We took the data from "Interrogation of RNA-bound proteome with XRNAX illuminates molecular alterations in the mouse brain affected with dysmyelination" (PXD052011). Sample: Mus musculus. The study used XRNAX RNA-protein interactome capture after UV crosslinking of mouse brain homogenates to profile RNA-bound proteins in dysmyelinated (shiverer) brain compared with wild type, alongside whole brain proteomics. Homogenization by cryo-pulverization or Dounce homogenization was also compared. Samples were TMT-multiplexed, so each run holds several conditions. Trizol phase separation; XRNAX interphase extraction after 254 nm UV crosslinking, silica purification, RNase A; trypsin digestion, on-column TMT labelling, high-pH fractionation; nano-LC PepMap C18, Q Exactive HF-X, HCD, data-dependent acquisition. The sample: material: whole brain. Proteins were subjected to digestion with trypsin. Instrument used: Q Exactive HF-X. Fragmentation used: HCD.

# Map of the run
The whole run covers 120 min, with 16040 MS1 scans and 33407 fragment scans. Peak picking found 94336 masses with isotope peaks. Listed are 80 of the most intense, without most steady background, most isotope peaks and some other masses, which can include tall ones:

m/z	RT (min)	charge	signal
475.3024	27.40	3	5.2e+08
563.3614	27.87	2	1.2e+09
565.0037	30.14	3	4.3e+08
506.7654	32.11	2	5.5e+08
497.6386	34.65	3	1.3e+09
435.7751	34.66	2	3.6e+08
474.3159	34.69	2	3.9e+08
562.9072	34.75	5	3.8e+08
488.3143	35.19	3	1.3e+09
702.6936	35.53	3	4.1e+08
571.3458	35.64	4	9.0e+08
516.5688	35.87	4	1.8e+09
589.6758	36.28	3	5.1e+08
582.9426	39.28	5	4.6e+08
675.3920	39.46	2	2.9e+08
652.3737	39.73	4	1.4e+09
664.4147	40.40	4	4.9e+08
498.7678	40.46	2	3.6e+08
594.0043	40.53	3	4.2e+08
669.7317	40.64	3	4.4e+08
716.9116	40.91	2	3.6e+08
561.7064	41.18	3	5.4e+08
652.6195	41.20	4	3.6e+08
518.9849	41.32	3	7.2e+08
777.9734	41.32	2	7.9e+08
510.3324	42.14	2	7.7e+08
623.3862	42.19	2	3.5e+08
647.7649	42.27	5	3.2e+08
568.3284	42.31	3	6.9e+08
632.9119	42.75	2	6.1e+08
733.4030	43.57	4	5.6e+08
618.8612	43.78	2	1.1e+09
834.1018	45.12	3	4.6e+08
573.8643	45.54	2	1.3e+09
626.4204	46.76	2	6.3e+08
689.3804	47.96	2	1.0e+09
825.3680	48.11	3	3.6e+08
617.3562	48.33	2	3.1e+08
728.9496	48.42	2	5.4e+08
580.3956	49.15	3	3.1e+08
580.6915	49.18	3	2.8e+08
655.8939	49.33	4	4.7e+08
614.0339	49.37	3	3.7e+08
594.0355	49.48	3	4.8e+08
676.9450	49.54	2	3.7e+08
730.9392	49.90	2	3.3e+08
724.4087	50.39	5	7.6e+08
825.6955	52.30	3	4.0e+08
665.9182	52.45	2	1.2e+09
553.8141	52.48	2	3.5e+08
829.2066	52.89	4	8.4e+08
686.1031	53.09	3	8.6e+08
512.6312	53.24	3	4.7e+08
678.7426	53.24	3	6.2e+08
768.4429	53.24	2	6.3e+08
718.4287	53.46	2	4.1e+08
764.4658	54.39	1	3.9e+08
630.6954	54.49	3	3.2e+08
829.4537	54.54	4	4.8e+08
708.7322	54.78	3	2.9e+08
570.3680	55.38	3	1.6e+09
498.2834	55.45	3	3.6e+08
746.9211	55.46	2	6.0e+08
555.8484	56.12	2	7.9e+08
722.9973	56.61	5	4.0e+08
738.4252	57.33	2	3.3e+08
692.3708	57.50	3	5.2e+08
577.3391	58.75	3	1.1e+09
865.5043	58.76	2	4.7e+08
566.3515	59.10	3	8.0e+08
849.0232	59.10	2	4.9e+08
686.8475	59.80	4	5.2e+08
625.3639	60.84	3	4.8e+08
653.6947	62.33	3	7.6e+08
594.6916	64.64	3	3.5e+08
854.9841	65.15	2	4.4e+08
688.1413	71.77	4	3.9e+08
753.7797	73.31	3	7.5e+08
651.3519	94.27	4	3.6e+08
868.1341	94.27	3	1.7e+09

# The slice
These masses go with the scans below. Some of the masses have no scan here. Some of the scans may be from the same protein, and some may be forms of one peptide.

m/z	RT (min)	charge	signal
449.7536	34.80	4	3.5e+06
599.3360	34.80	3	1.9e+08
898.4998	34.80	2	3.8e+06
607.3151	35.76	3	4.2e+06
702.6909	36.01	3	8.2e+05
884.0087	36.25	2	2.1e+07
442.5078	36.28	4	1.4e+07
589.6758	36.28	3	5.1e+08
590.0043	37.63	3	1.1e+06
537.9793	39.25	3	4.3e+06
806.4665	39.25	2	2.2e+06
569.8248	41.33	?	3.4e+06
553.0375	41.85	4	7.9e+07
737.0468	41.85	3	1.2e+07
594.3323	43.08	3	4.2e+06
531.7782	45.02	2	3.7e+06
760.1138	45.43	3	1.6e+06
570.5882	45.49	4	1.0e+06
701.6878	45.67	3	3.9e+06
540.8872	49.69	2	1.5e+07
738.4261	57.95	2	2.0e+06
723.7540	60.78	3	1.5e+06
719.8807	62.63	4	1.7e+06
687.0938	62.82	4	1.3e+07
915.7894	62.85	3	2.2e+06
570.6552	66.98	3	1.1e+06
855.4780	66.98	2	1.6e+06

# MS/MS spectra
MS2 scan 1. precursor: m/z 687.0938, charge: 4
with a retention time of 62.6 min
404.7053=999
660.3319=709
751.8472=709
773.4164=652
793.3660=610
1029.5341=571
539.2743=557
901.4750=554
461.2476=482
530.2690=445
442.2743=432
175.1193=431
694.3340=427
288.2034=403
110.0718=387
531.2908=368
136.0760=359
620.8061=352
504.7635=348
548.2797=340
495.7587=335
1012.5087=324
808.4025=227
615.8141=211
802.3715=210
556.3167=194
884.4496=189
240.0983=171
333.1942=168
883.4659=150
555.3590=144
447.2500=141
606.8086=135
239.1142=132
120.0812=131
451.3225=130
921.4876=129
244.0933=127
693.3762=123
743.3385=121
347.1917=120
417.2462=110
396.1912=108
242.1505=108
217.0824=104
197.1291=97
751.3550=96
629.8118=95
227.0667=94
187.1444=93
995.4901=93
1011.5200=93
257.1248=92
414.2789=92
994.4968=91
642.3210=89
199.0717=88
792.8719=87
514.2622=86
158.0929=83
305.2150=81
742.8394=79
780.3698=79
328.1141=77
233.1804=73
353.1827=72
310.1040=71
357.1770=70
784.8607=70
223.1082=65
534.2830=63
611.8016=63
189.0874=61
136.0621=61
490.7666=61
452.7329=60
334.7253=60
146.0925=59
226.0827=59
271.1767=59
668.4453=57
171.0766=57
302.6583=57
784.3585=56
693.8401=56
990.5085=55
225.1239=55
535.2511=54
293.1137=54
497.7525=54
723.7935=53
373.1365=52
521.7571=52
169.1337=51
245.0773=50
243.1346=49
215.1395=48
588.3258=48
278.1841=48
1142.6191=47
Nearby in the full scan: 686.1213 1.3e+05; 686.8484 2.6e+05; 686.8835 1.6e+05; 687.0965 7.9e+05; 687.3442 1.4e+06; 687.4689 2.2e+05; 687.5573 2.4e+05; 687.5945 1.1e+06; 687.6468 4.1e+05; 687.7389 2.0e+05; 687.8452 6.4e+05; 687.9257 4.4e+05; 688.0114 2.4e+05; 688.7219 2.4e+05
Sequence: [TMTpro]-HNHDLSSYQ[Deamidated]DTIQQLENELR
Probability: 98%
Could also be: none found
Peak assignments:
404.7053,b4^2
660.3319,y5
751.8472,b10^2
773.4164,y6
793.3660,b11-H2O^2
1029.5341,y8
539.2743,b7-H2O^2
901.4750,y7
461.2476,b5^2
442.2743,b1
175.1193,y1
694.3340,b9^2
288.2034,y2
110.0718,immonium H
531.2908,y4
136.0760,immonium Y
620.8061,b8-H2O^2
504.7635,b6^2
548.2797,b7^2
495.7587,b6-H2O^2
1012.5087,y8-NH3
808.4025,b4
802.3715,b11^2
556.3167,b2
884.4496,y7-NH3
883.4659,y7-H2O
921.4876,b5
244.0933,EN internal
693.3762,b3
743.3385,b10-NH3^2
347.1917,b3^2
417.2462,y3
396.1912,b4-NH3^2
242.1505,IQ internal
217.0824,DT internal
197.1291,TI-H2O internal
629.8118,b8^2
187.1444,TI-CO internal
1011.5200,y8-H2O
257.1248,QQ internal
414.2789,a1
642.3210,y5-H2O
199.0717,DT-H2O internal
514.2622,y4-NH3
158.0929,y1-NH3
305.2150,intact tag
742.8394,b10-H2O^2
357.1770,LEN internal
189.0874,DT-CO internal
452.7329,b5-NH3^2
226.0827,EN-H2O internal
271.1767,y2-NH3
990.5085,b6-H2O
225.1239,LE-H2O internal
535.2511,b11^3
293.1137,YQ[Deamidated] internal
373.1365,ENE internal
245.0773,Q[Deamidated]D internal
243.1346,LE internal
215.1395,TI internal
1142.6191,y9

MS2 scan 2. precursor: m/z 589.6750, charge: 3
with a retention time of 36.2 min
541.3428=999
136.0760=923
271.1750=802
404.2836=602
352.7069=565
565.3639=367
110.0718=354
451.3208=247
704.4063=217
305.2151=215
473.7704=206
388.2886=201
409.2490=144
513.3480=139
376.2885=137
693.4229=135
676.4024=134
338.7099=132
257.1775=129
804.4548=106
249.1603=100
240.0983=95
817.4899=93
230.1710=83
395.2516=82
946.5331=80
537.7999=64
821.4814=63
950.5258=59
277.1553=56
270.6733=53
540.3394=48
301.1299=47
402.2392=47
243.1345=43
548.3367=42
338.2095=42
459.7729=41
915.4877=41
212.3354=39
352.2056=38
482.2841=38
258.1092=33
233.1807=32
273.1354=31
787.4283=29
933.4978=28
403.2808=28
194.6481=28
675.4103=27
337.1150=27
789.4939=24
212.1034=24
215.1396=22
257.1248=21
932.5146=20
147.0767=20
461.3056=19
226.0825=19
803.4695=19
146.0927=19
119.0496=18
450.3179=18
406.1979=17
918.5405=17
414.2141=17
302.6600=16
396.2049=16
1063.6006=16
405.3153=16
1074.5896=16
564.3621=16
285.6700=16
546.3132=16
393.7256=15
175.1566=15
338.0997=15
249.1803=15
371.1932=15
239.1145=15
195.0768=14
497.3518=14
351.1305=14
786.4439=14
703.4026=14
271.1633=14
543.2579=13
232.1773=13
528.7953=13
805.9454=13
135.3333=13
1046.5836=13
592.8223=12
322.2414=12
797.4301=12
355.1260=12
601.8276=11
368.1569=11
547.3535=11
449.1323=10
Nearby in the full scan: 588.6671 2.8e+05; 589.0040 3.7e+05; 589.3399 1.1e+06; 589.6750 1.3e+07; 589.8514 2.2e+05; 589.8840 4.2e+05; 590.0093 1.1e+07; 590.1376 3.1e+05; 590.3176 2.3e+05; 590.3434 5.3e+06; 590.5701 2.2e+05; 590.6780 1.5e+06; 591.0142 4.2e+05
Sequence: [TMTpro]-VHYLEQQNK[TMTpro]
Probability: 99%
Could also be: none found
Peak assignments:
541.3428,b2
136.0760,immonium Y
271.1750,b2^2
404.2836,b1
352.7069,b3^2
565.3639,y2
110.0718,immonium H
451.3208,y1
704.4063,b3
305.2151,intact tag
473.7704,b5^2
409.2490,b4^2
513.3480,a2
376.2885,a1
693.4229,y3
804.4548,y4-NH3
249.1603,YL-CO internal
240.0983,EQ-H2O internal
817.4899,b4
946.5331,b5
537.7999,b6^2
821.4814,y4
950.5258,y5
277.1553,YL internal
301.1299,HY internal
243.1345,LE internal
548.3367,y2-NH3
258.1092,EQ internal
273.1354,HY-CO internal
933.4978,y5-NH3
675.4103,y3-H2O
789.4939,a4
215.1396,LE-CO internal
257.1248,QQ internal
932.5146,y5-H2O
803.4695,y4-H2O
406.1979,YLE internal
918.5405,a5
414.2141,HYL internal
1063.6006,y6
1074.5896,b6
371.1932,LEQ internal
543.2579,HYLE internal
528.7953,b6-H2O^2
1046.5836,y6-NH3
592.8223,b7-H2O^2
601.8276,b7^2
547.3535,y2-H2O

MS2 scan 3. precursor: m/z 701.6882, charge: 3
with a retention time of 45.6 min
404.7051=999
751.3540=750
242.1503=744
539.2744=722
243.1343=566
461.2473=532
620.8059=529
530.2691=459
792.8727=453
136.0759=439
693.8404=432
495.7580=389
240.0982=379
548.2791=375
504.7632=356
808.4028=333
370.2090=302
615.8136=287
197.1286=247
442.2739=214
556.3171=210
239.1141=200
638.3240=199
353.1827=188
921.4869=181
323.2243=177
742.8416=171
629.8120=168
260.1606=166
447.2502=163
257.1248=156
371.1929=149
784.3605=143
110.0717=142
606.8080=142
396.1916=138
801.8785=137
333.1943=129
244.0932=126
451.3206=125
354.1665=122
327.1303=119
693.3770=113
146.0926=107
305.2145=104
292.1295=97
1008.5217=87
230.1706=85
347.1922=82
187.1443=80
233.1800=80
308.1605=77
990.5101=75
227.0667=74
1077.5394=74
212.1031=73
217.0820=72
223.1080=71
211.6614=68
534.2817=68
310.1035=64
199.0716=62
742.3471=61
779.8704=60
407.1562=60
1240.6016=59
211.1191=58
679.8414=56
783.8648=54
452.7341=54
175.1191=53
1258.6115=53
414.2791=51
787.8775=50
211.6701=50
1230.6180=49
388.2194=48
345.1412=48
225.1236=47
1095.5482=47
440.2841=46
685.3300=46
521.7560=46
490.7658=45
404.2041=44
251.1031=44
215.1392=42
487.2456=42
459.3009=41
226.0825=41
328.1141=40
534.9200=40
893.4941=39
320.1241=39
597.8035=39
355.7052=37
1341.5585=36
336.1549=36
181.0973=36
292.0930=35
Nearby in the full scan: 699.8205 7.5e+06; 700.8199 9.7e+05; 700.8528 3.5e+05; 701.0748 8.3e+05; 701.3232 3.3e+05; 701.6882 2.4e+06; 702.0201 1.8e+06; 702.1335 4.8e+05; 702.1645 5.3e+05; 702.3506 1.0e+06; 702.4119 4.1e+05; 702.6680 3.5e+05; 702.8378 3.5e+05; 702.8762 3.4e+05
Against scan 1, this peptide measures about 642.30 Da lighter. The peaks in common include that scan's b3^2, b4, b4^2, b5, b5^2, b6^2, b7^2 and b8^2.
Sequence: [TMTpro]-HNHDLSSYQDTIQQL
Probability: 99%
Could also be: none found
Peak assignments:
404.7051,b4^2
751.3540,b10^2
242.1503,y2-H2O
539.2744,b7-H2O^2
243.1343,y2-NH3
461.2473,b5^2
620.8059,b8-H2O^2
792.8727,b11-H2O^2
136.0759,immonium Y
693.8404,b9^2
495.7580,b6-H2O^2
548.2791,b7^2
504.7632,b6^2
808.4028,b4
370.2090,y3-H2O
197.1286,TI-H2O internal
442.2739,b1
556.3171,b2
921.4869,b5
742.8416,b10-NH3^2
629.8120,b8^2
260.1606,y2
257.1248,QQ internal
371.1929,y3-NH3
110.0717,immonium H
396.1916,b4-NH3^2
801.8785,b11^2
244.0932,QD internal
327.1303,QDT-H2O internal
693.3770,b3
305.2145,intact tag
292.1295,YQ internal
1008.5217,b6
347.1922,b3^2
187.1443,TI-CO internal
990.5101,b6-H2O
1077.5394,b7-H2O
217.0820,DT internal
223.1080,SY-CO internal
199.0716,DT-H2O internal
742.3471,b10-H2O^2
407.1562,YQD internal
1240.6016,b8-H2O
452.7341,b5-NH3^2
1258.6115,b8
414.2791,a1
1230.6180,a8
388.2194,y3
345.1412,QDT internal
1095.5482,b7
685.3300,b9-NH3^2
251.1031,SY internal
215.1392,TI internal
893.4941,a5

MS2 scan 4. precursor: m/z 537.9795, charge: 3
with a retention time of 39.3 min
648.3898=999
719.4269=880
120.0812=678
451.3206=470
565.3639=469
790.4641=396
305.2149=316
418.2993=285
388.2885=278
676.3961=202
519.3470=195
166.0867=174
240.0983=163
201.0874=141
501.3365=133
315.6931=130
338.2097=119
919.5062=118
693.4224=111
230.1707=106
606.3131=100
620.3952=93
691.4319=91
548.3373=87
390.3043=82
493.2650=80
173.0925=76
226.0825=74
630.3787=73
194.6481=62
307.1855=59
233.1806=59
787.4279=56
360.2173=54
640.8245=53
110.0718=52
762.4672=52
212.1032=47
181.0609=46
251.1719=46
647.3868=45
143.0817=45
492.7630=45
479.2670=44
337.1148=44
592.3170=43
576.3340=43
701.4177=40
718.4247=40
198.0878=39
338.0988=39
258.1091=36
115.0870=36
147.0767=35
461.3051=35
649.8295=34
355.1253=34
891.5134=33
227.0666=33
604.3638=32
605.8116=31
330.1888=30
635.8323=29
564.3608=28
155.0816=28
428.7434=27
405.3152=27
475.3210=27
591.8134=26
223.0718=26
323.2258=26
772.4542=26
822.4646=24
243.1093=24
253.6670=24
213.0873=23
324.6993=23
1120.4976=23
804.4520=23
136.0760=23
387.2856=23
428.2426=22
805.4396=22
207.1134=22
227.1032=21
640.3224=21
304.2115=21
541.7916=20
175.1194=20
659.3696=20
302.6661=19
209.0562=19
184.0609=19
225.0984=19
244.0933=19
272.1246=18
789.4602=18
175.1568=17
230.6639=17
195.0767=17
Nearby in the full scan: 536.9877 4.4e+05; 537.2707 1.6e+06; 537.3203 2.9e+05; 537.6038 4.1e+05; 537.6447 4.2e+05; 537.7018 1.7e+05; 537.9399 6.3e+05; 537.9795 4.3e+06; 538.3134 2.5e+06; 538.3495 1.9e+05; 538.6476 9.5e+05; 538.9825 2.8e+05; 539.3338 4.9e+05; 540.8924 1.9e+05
Sequence: [TMTpro]-LTEAAEQNK[TMTpro]
Probability: 99%
Could also be: none found
Peak assignments:
648.3898,b3
719.4269,b4
451.3206,y1
565.3639,y2
790.4641,b5
305.2149,intact tag
418.2993,b1
676.3961,y3-NH3
519.3470,b2
240.0983,EQ-H2O internal
201.0874,EA internal
501.3365,b2-H2O
919.5062,b6
693.4224,y3
620.3952,a3
691.4319,a4
548.3373,y2-NH3
390.3043,a1
173.0925,EA-CO internal
630.3787,b3-H2O
762.4672,a5
143.0817,AA internal
701.4177,b4-H2O
258.1091,EQ internal
115.0870,AA-CO internal
891.5134,a6
772.4542,b5-H2O
822.4646,y4
243.1093,QN internal
804.4520,y4-H2O
805.4396,y4-NH3
272.1246,EAA internal

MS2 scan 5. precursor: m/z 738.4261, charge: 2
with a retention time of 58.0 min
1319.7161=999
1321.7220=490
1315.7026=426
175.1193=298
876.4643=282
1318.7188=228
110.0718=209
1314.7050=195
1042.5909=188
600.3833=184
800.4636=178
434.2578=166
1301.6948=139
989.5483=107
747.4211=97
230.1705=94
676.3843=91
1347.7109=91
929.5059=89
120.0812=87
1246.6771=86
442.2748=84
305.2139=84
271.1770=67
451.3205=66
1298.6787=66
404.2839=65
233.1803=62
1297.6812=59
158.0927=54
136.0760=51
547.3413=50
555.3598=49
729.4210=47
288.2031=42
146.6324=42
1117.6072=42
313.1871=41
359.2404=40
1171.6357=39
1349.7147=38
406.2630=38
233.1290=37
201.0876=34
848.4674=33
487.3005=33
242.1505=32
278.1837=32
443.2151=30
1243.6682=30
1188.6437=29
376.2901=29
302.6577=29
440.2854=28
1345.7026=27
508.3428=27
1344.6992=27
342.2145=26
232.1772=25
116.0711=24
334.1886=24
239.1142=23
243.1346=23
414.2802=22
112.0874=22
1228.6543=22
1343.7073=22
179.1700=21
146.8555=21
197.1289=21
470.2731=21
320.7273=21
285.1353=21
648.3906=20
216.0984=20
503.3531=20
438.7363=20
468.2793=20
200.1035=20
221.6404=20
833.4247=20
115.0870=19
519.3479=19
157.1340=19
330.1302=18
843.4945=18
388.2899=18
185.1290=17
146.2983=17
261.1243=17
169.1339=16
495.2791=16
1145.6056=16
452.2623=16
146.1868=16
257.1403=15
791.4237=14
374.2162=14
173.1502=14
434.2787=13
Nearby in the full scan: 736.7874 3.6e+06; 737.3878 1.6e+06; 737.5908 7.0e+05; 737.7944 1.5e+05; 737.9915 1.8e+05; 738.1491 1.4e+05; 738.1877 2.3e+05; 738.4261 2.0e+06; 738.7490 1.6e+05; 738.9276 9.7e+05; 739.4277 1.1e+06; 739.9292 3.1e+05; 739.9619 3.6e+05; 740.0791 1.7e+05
Sequence: [TMTpro]-EIEAEIQALR
Probability: 99%
Could also be: none found
Peak assignments:
175.1193,y1
876.4643,b5
1042.5909,y9
600.3833,y5
800.4636,y7
434.2578,b1
989.5483,b6
747.4211,b4
676.3843,b3
929.5059,y8
305.2139,intact tag
271.1770,y2-NH3
158.0927,y1-NH3
547.3413,b2
729.4210,y6
288.2031,y2
1117.6072,b7
313.1871,IQA internal
359.2404,y3
406.2630,a1
848.4674,a5
487.3005,y4
443.2151,IEAE internal
1188.6437,b8
342.2145,y3-NH3
112.0874,immonium R-NH3
470.2731,y4-NH3
648.3906,a3
519.3479,a2
330.1302,EAE internal

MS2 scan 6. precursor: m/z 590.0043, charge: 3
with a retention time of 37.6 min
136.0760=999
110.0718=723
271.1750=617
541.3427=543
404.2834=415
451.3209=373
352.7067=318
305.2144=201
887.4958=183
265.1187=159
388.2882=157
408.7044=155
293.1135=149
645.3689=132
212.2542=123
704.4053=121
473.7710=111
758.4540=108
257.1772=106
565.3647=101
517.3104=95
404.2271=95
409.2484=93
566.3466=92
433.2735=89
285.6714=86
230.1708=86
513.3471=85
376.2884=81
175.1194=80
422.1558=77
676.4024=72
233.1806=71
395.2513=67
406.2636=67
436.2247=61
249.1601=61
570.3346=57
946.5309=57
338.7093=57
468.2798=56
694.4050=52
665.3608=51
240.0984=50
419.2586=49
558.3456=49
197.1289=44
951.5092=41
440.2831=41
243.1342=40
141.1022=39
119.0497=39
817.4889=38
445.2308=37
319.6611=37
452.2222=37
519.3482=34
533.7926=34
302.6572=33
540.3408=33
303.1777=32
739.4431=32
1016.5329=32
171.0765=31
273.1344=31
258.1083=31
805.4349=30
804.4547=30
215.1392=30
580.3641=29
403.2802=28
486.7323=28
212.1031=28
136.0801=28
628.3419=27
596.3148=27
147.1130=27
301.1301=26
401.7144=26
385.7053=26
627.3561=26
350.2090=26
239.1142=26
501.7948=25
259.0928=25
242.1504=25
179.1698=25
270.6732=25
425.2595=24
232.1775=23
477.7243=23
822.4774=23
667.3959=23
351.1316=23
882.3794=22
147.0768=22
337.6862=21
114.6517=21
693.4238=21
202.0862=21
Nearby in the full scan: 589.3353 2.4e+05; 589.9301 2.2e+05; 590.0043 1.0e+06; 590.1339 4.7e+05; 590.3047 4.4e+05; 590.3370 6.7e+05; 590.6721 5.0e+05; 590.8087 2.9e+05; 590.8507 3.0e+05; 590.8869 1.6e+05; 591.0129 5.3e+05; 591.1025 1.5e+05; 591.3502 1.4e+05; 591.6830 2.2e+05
Relative to scan 2, the neutral mass is about 0.99 Da heavier. Shared peaks include that scan's b2^2, b3, b3^2, b4, b4^2, b5, b5^2 and y1. Shifted by that mass: that scan's y2 to 566.3466, y3 to 694.4050, y5 to 951.5092.
Sequence: [TMTpro]-VHYLEQQN[Deamidated]K[TMTpro]
Probability: 65%
Could also be: [TMTpro]-VHYLEQQ[Deamidated]NK[TMTpro] [20%]; [TMTpro]-VHYLEQ[Deamidated]QNK[TMTpro] [10%]
The site of the modification is ambiguous.
Peak assignments under the best match:
136.0760,immonium Y
110.0718,immonium H
271.1750,b2^2
541.3427,b2
404.2834,b1
451.3209,y1
352.7067,b3^2
305.2144,intact tag
704.4053,b3
473.7710,b5^2
409.2484,b4^2
566.3466,y2
513.3471,a2
376.2884,a1
946.5309,b5
694.4050,y3
240.0984,EQ-H2O internal
951.5092,y5
243.1342,LE internal
817.4889,b4
273.1344,HY-CO internal
258.1083,EQ internal
805.4349,y4-NH3
804.4547,y4-H2O
215.1392,LE-CO internal
301.1301,HY internal

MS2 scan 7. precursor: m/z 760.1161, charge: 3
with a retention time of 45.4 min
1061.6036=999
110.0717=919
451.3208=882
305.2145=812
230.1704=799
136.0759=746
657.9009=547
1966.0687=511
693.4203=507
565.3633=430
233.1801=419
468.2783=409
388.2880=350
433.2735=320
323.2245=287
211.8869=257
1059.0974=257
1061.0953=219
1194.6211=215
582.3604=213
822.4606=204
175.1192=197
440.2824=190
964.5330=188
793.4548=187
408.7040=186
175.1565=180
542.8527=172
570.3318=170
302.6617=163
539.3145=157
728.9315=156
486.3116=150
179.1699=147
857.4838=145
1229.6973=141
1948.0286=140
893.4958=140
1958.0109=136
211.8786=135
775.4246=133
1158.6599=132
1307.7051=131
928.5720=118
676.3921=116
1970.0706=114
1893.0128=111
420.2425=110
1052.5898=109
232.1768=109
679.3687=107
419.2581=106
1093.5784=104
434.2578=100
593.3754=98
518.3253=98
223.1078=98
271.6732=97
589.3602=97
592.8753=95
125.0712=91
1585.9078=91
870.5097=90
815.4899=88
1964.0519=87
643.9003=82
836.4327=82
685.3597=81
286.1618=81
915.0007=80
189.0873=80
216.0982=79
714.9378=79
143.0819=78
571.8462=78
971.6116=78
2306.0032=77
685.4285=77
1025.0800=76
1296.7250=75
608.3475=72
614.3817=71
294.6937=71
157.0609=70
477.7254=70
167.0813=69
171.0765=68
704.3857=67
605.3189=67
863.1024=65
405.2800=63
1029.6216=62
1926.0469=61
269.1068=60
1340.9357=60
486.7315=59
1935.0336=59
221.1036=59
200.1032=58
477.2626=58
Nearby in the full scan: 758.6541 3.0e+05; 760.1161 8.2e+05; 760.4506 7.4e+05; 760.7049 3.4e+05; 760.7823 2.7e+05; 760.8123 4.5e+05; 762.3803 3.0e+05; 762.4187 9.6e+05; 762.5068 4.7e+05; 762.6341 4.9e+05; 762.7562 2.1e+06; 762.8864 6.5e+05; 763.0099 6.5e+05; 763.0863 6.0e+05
Against scan 4, this peptide measures about 666.41 Da heavier. The peaks in common include that scan's y1, y2, y3 and y4. Moved by the same mass: scan 4's b6 to 1585.9078 (b9 here).
Sequence: [TMTpro]-YAK[TMTpro]LTEAAEQNK[TMTpro]
Probability: 99%
Could also be: none found
Peak assignments:
451.3208,y1
305.2145,intact tag
136.0759,immonium Y
657.9009,b6^2
693.4203,y3
565.3633,y2
468.2783,b1
1194.6211,y8
822.4606,y4
440.2824,a1
964.5330,y6
793.4548,b9^2
542.8527,b4^2
539.3145,b2
728.9315,b8^2
486.3116,b3^2
857.4838,b10^2
893.4958,y5
1307.7051,y9
676.3921,y3-NH3
1093.5784,y7
593.3754,b5^2
1585.9078,b9
870.5097,y10^2
971.6116,b3

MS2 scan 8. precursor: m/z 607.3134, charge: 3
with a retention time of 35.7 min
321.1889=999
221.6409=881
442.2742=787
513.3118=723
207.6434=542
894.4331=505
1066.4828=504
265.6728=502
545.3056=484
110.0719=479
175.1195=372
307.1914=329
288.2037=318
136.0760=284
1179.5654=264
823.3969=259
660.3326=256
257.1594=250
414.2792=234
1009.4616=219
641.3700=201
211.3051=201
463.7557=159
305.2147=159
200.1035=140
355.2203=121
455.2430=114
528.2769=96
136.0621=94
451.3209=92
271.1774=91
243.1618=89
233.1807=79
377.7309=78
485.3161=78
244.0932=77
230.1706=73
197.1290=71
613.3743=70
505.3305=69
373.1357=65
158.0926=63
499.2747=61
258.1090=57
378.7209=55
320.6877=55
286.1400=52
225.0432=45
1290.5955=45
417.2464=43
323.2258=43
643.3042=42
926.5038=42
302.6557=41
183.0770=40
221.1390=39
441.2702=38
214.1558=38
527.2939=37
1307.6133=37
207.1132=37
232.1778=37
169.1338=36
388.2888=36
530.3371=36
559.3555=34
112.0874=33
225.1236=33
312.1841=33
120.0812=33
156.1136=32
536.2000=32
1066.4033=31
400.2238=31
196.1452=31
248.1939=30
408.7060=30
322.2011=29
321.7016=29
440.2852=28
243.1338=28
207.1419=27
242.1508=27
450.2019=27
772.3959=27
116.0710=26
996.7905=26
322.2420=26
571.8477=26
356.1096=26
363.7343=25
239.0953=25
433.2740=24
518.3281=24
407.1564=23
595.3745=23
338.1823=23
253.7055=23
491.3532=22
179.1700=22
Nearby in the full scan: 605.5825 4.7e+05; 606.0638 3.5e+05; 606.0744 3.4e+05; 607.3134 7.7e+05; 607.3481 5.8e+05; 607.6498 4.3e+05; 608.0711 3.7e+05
Sequence: [TMTpro]-HAQLGDAYDQEIR
Probability: 99%
Could also be: none found
Peak assignments:
321.1889,b3^2
221.6409,b1^2
442.2742,b1
513.3118,b2
894.4331,y7
1066.4828,y9
545.3056,y4
110.0719,immonium H
175.1195,y1
288.2037,y2
136.0760,immonium Y
1179.5654,y10
823.3969,y6
660.3326,y5
257.1594,b2^2
414.2792,a1
1009.4616,y8
641.3700,b3
463.7557,b6^2
305.2147,intact tag
200.1035,AQ internal
455.2430,b6-NH3^2
528.2769,y4-NH3
271.1774,y2-NH3
377.7309,b4^2
485.3161,a2
244.0932,DQ internal
613.3743,a3
373.1357,DQE internal
158.0926,y1-NH3
499.2747,b7^2
258.1090,QE internal
286.1400,LGD internal
1290.5955,y11-NH3
417.2464,y3
643.3042,y5-NH3
926.5038,b6
214.1558,QL-CO internal
527.2939,y4-H2O
112.0874,immonium R-NH3
225.1236,EI-H2O internal
312.1841,b3-H2O^2
536.2000,YDQE internal
400.2238,y3-NH3
243.1338,EI internal
242.1508,QL internal
407.1564,YDQ internal

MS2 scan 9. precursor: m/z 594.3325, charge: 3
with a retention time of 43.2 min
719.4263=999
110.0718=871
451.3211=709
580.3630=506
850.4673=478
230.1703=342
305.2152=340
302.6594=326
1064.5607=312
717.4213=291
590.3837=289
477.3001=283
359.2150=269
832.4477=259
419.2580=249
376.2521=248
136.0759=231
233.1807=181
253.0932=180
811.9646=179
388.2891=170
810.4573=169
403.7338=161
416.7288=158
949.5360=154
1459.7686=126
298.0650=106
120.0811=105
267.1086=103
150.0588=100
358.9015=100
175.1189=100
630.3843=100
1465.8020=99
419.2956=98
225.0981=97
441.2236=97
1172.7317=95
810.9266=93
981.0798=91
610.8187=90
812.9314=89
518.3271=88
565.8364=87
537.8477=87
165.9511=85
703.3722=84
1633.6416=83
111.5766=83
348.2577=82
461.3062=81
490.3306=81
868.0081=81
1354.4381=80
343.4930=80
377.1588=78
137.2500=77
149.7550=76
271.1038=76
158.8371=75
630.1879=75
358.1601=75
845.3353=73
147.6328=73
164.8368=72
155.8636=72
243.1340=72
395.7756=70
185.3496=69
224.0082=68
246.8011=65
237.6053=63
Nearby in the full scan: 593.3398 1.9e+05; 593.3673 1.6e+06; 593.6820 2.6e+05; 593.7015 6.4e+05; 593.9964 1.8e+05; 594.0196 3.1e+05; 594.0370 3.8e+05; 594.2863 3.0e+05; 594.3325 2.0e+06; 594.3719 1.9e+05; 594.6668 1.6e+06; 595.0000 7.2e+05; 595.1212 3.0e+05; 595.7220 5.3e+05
Sequence: [TMTpro]-ATLEMVN[Deamidated]HEK[TMTpro]
Probability: 99%
Could also be: none found
Peak assignments:
719.4263,b4
110.0718,immonium H
451.3211,y1
580.3630,y2
850.4673,b5
305.2152,intact tag
1064.5607,b7
717.4213,y3
590.3837,b3
477.3001,b2
359.2150,y3^2
832.4477,y4
376.2521,b1
253.0932,N[Deamidated]H internal
416.7288,y4^2
949.5360,b6
267.1086,HE internal
225.0981,N[Deamidated]H-CO internal
703.3722,y9^2
348.2577,a1
243.1340,LE internal

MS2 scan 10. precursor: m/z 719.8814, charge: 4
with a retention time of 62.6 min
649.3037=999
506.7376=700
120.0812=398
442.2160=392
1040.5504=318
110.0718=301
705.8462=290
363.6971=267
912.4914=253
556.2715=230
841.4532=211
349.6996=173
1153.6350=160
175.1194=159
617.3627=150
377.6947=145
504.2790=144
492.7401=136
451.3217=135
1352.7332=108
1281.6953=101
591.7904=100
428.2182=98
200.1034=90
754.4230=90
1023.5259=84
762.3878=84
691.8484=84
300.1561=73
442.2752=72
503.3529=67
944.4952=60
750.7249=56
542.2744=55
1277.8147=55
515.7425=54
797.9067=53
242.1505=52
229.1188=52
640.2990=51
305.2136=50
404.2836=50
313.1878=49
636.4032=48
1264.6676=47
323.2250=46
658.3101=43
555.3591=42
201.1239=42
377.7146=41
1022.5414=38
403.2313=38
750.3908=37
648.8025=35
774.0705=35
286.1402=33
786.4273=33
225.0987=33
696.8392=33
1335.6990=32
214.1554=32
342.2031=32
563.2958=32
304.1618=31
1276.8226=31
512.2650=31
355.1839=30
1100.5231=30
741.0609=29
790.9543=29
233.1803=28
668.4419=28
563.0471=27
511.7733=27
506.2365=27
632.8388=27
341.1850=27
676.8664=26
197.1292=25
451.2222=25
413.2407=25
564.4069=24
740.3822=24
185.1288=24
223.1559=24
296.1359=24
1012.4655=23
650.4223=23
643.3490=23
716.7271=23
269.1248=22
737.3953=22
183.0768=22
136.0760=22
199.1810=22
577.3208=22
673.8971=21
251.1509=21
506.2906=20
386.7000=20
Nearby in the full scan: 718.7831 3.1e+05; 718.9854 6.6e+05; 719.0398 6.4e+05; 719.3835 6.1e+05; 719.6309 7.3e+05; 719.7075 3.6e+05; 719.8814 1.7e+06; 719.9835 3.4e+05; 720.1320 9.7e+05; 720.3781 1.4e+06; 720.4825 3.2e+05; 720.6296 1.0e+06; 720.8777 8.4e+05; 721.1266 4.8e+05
Sequence: no reliable match

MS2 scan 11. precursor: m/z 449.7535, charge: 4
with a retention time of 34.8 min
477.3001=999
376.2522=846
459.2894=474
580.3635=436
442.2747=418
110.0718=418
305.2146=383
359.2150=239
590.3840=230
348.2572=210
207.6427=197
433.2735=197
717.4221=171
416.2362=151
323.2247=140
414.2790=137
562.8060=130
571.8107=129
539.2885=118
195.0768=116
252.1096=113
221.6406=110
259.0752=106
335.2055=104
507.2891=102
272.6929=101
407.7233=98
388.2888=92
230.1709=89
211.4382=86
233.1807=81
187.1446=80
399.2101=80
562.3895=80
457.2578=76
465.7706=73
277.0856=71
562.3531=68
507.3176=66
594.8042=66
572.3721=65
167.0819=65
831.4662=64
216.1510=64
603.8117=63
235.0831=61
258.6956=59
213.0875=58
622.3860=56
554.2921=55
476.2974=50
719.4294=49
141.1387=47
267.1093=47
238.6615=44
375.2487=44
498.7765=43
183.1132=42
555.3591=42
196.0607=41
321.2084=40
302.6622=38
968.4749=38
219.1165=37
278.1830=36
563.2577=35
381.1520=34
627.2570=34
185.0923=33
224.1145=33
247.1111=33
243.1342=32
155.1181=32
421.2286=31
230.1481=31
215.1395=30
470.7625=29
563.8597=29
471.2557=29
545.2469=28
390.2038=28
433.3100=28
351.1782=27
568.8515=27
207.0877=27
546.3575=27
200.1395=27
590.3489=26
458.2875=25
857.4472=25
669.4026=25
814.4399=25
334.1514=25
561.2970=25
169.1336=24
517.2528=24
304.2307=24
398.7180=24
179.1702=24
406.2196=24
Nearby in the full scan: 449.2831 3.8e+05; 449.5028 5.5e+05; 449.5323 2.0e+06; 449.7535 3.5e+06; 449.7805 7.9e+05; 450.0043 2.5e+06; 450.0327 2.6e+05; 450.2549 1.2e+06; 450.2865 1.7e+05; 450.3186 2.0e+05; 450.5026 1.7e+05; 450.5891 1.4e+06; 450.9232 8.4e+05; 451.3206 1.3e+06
Against scan 9, the neutral mass is about 15.01 Da heavier. The peaks in common include that scan's b1, b2, b3, b4, y2, y3 and y3^2.
Sequence: [TMTpro]-ATLEM[Oxidation]VNHEK[TMTpro]
Probability: 99%
Could also be: none found
Peak assignments:
477.3001,b2
376.2522,b1
459.2894,b2-H2O
580.3635,y2
110.0718,immonium H
305.2146,intact tag
359.2150,y3^2
590.3840,b3
348.2572,a1
717.4221,y3
416.2362,y4^2
571.8107,y7-CH4SO^2
539.2885,y6^2
252.1096,NH internal
259.0752,EM[Oxidation]-H2O internal
507.2891,y6-CH4SO^2
407.7233,y4-NH3^2
187.1446,TL-CO internal
562.3895,a3
457.2578,y5-NH3^2
465.7706,y5^2
277.0856,EM[Oxidation] internal
562.3531,y2-H2O
594.8042,y7-H2O^2
572.3721,b3-H2O
831.4662,y4
603.8117,y7^2
719.4294,b4
267.1093,HE internal
219.1165,M[Oxidation]V-CO internal
381.1520,NHE internal
224.1145,NH-CO internal
247.1111,M[Oxidation]V internal
243.1342,LE internal
215.1395,TL internal
433.3100,y1-H2O
351.1782,VNH internal
814.4399,y4-NH3

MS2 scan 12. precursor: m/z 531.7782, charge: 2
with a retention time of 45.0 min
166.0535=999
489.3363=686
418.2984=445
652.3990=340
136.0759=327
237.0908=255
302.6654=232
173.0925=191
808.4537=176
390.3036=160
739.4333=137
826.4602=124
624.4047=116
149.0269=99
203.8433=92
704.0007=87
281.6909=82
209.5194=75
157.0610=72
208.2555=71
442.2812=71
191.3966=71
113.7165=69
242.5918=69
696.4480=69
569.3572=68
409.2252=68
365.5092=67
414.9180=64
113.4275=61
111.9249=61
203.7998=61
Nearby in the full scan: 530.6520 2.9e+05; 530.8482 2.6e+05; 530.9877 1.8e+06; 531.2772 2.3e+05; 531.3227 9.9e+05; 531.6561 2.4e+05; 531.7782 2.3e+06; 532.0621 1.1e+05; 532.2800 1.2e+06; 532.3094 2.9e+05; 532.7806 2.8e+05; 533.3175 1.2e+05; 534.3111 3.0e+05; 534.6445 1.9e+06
Sequence: [TMTpro]-LAYSSAM[Oxidation]
Probability: 99%
Could also be: none found
Peak assignments:
166.0535,y1
489.3363,b2
418.2984,b1
652.3990,b3
136.0759,immonium Y
237.0908,y2
173.0925,y2-CH4SO
808.4537,b5-H2O
390.3036,a1
739.4333,b4
826.4602,b5
624.4047,a3

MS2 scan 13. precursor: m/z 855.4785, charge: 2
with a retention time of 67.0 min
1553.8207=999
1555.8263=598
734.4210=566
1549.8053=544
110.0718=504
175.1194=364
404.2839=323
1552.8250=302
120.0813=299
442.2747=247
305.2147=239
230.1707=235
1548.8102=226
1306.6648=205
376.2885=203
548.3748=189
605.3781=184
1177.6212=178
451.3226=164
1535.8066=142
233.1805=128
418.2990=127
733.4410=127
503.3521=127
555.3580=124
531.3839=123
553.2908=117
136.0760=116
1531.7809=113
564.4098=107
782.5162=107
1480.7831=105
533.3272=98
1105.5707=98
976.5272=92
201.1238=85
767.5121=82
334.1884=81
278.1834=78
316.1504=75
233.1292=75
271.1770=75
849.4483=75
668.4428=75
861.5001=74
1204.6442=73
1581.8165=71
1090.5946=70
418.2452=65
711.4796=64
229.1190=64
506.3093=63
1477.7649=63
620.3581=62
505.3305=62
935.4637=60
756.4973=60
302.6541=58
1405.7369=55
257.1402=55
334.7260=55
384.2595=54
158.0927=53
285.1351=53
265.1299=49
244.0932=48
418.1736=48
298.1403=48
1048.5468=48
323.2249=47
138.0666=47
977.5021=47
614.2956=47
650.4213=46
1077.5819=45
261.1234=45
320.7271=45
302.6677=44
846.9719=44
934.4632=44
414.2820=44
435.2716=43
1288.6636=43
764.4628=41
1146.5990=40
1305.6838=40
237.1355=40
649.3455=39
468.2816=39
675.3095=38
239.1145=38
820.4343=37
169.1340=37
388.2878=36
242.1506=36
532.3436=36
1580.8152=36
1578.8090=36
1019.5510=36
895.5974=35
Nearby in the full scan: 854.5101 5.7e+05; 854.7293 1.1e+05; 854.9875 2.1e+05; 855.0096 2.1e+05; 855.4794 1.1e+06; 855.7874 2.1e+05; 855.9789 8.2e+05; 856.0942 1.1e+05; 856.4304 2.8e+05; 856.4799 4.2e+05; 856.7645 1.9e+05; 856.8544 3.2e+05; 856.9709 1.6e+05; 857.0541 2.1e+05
Sequence: [TMTpro]-VQ[Deamidated]SLQDEVAFLR
Probability: 99%
Could also be: none found
Peak assignments:
734.4210,y6
175.1194,y1
404.2839,b1
120.0813,immonium F
305.2147,intact tag
1306.6648,y11
376.2885,a1
605.3781,y5
1177.6212,y10
733.4410,b4
533.3272,b2
1105.5707,b7
976.5272,b6
271.1770,y2-NH3
849.4483,y7
861.5001,b5
1204.6442,b8
1090.5946,y9
418.2452,y3-NH3
506.3093,y4
620.3581,b3
505.3305,a2
158.0927,y1-NH3
977.5021,y8
1077.5819,a7
435.2716,y3
1288.6636,y11-H2O

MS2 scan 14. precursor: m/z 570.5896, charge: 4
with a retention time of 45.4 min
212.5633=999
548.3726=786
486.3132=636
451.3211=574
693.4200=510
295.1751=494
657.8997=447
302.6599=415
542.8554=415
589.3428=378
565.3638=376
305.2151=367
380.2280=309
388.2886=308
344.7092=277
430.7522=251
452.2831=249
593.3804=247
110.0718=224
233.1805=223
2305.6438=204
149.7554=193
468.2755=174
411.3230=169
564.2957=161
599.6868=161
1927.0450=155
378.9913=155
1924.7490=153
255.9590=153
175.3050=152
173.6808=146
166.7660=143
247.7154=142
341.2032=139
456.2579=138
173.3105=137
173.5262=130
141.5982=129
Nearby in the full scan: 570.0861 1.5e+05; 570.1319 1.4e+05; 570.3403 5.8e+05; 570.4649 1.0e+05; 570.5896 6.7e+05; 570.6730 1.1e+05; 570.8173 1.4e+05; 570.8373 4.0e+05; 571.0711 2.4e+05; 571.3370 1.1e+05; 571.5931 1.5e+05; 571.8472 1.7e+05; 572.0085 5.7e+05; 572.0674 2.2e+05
Sequence: [TMTpro]-YAK[TMTpro]LTEAAEQNK[TMTpro] via the M+1 peak
Probability: 99%
Could also be: none found
Peak assignments:
486.3132,b3^2
451.3211,y1
693.4200,y3
657.8997,b6^2
542.8554,b4^2
565.3638,y2
305.2151,intact tag
593.3804,b5^2
468.2755,b1

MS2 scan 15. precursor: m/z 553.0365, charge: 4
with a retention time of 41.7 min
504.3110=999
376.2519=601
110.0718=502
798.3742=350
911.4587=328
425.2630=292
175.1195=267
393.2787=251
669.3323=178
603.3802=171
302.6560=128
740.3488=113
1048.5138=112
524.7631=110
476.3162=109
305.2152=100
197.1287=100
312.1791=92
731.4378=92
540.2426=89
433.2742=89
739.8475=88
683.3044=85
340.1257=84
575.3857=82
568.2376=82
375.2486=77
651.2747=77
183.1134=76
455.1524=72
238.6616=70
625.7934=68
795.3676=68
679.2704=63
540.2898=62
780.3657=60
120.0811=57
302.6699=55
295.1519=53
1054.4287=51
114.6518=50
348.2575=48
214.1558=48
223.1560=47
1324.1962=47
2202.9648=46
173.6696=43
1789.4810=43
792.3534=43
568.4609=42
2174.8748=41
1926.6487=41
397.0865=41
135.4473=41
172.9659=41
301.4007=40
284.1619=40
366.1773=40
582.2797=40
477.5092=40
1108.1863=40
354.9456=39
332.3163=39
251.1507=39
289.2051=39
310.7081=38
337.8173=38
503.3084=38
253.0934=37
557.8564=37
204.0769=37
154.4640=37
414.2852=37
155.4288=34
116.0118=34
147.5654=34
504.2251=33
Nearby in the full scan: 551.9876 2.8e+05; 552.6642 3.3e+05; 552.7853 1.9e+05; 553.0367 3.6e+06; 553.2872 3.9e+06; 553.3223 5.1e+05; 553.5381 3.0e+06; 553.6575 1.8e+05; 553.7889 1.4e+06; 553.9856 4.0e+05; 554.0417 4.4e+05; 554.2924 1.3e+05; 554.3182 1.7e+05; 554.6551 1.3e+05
Sequence: [TMTpro]-AQVQLDSDHLEEDIHR
Probability: 99%
Could also be: none found
Peak assignments:
504.3110,b2
376.2519,b1
110.0718,immonium H
798.3742,y6
911.4587,y7
425.2630,y3
175.1195,y1
669.3323,y5
603.3802,b3
740.3488,y12^2 isotope
1048.5138,y8
524.7631,y8^2
476.3162,a2
305.2152,intact tag
312.1791,y2
731.4378,b4
739.8475,y12^2
683.3044,y11^2
340.1257,SDH internal
575.3857,a3
455.1524,DSDH internal
625.7934,y10^2
795.3676,y13-NH3^2
540.2898,y4
780.3657,y6-H2O
295.1519,y2-NH3
348.2575,a1
223.1560,HL-CO internal
366.1773,DHL internal
582.2797,y9^2
251.1507,HL internal
253.0934,DH internal

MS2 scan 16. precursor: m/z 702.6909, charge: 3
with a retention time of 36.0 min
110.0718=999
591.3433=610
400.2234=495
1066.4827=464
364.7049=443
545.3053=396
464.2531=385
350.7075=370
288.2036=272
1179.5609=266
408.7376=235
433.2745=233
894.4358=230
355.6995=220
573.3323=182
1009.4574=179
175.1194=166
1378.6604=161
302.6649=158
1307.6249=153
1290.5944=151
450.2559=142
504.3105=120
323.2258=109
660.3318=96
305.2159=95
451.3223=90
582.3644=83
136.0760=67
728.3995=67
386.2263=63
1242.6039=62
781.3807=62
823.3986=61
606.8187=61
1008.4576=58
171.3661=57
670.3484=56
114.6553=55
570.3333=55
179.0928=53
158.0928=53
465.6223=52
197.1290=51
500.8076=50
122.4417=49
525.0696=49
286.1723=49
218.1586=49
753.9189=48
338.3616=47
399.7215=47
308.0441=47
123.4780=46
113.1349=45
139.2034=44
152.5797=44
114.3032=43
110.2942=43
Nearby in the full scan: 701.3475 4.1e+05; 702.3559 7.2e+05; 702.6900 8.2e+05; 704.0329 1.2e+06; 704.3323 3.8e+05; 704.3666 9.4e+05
Relative to scan 8, the neutral mass is about 286.13 Da heavier. Shared peaks include that scan's y2, y4, y5, y6, y7, y8, y9 and y10. Moved by the same mass, divided by the ion's charge: scan 8's b1 to 728.3995 (b4 here), b1^2 to 364.7049 (b4^2 here), b2^2 to 400.2234 (b5^2 here), b3^2 to 464.2531 (b6^2 here), b6^2 to 606.8187 (b9^2 here).
Sequence: [TMTpro]-QASHAQLGDAYDQEIR
Probability: 99%
Could also be: none found
Peak assignments:
110.0718,immonium H
591.3433,b3
400.2234,b5^2
1066.4827,y9
364.7049,b4^2
545.3053,y4
464.2531,b6^2
288.2036,y2
1179.5609,y10
433.2745,b1
894.4358,y7
355.6995,b4-H2O^2
573.3323,b3-H2O
1009.4574,y8
175.1194,y1
1378.6604,y12
1307.6249,y11
1290.5944,y11-NH3
504.3105,b2
660.3318,y5
305.2159,intact tag
136.0760,immonium Y
728.3995,b4
781.3807,b12^2
823.3986,y6
606.8187,b9^2
158.0928,y1-NH3

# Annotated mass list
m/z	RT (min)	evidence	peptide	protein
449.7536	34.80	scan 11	[TMTpro]-ATLEM[Oxidation]VNHEK[TMTpro]	Nefm
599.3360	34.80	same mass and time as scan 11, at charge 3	[TMTpro]-ATLEM[Oxidation]VNHEK[TMTpro]	Nefm
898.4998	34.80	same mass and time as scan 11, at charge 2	[TMTpro]-ATLEM[Oxidation]VNHEK[TMTpro]	Nefm
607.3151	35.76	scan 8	[TMTpro]-HAQLGDAYDQEIR	Nefm
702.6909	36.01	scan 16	[TMTpro]-QASHAQLGDAYDQEIR	Nefm
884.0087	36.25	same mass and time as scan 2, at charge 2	[TMTpro]-VHYLEQQNK[TMTpro]	Nefm
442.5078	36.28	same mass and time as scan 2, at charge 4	[TMTpro]-VHYLEQQNK[TMTpro]	Nefm
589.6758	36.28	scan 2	[TMTpro]-VHYLEQQNK[TMTpro]	Nefm
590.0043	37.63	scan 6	[TMTpro]-VHYLEQQN[Deamidated]K[TMTpro] (site uncertain)	Nefm
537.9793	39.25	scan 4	[TMTpro]-LTEAAEQNK[TMTpro]	Nefm
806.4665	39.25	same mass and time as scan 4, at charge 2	[TMTpro]-LTEAAEQNK[TMTpro]	Nefm
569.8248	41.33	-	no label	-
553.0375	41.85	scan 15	[TMTpro]-AQVQLDSDHLEEDIHR	Nefm
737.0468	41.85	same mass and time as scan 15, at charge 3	[TMTpro]-AQVQLDSDHLEEDIHR	Nefm
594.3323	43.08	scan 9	[TMTpro]-ATLEMVN[Deamidated]HEK[TMTpro]	Nefm
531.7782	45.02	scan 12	[TMTpro]-LAYSSAM[Oxidation]	Nefm
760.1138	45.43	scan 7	[TMTpro]-YAK[TMTpro]LTEAAEQNK[TMTpro]	Nefm
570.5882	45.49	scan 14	[TMTpro]-YAK[TMTpro]LTEAAEQNK[TMTpro] via the M+1 peak	Nefm
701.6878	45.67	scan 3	[TMTpro]-HNHDLSSYQDTIQQL	Nefm
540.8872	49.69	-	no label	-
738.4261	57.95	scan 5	[TMTpro]-EIEAEIQALR	Nefm
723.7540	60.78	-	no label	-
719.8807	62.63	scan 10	no label	-
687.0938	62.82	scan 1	[TMTpro]-HNHDLSSYQ[Deamidated]DTIQQLENELR	Nefm
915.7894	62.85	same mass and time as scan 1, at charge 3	[TMTpro]-HNHDLSSYQ[Deamidated]DTIQQLENELR	Nefm
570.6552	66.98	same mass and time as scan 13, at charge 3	[TMTpro]-VQ[Deamidated]SLQDEVAFLR	Nefm
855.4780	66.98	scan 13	[TMTpro]-VQ[Deamidated]SLQDEVAFLR	Nefm

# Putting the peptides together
- Scans 1, 2, 3, 4, 5, 6, 7, 8, 9, 11, 12, 13, 14, 15 and 16: 12 peptides of Neurofilament medium polypeptide (Nefm, P08553). These scans cover residues 61-67, 117-135, 138-153, 157-182, 222-233, 294-305 and 350-369 of its 848 residues.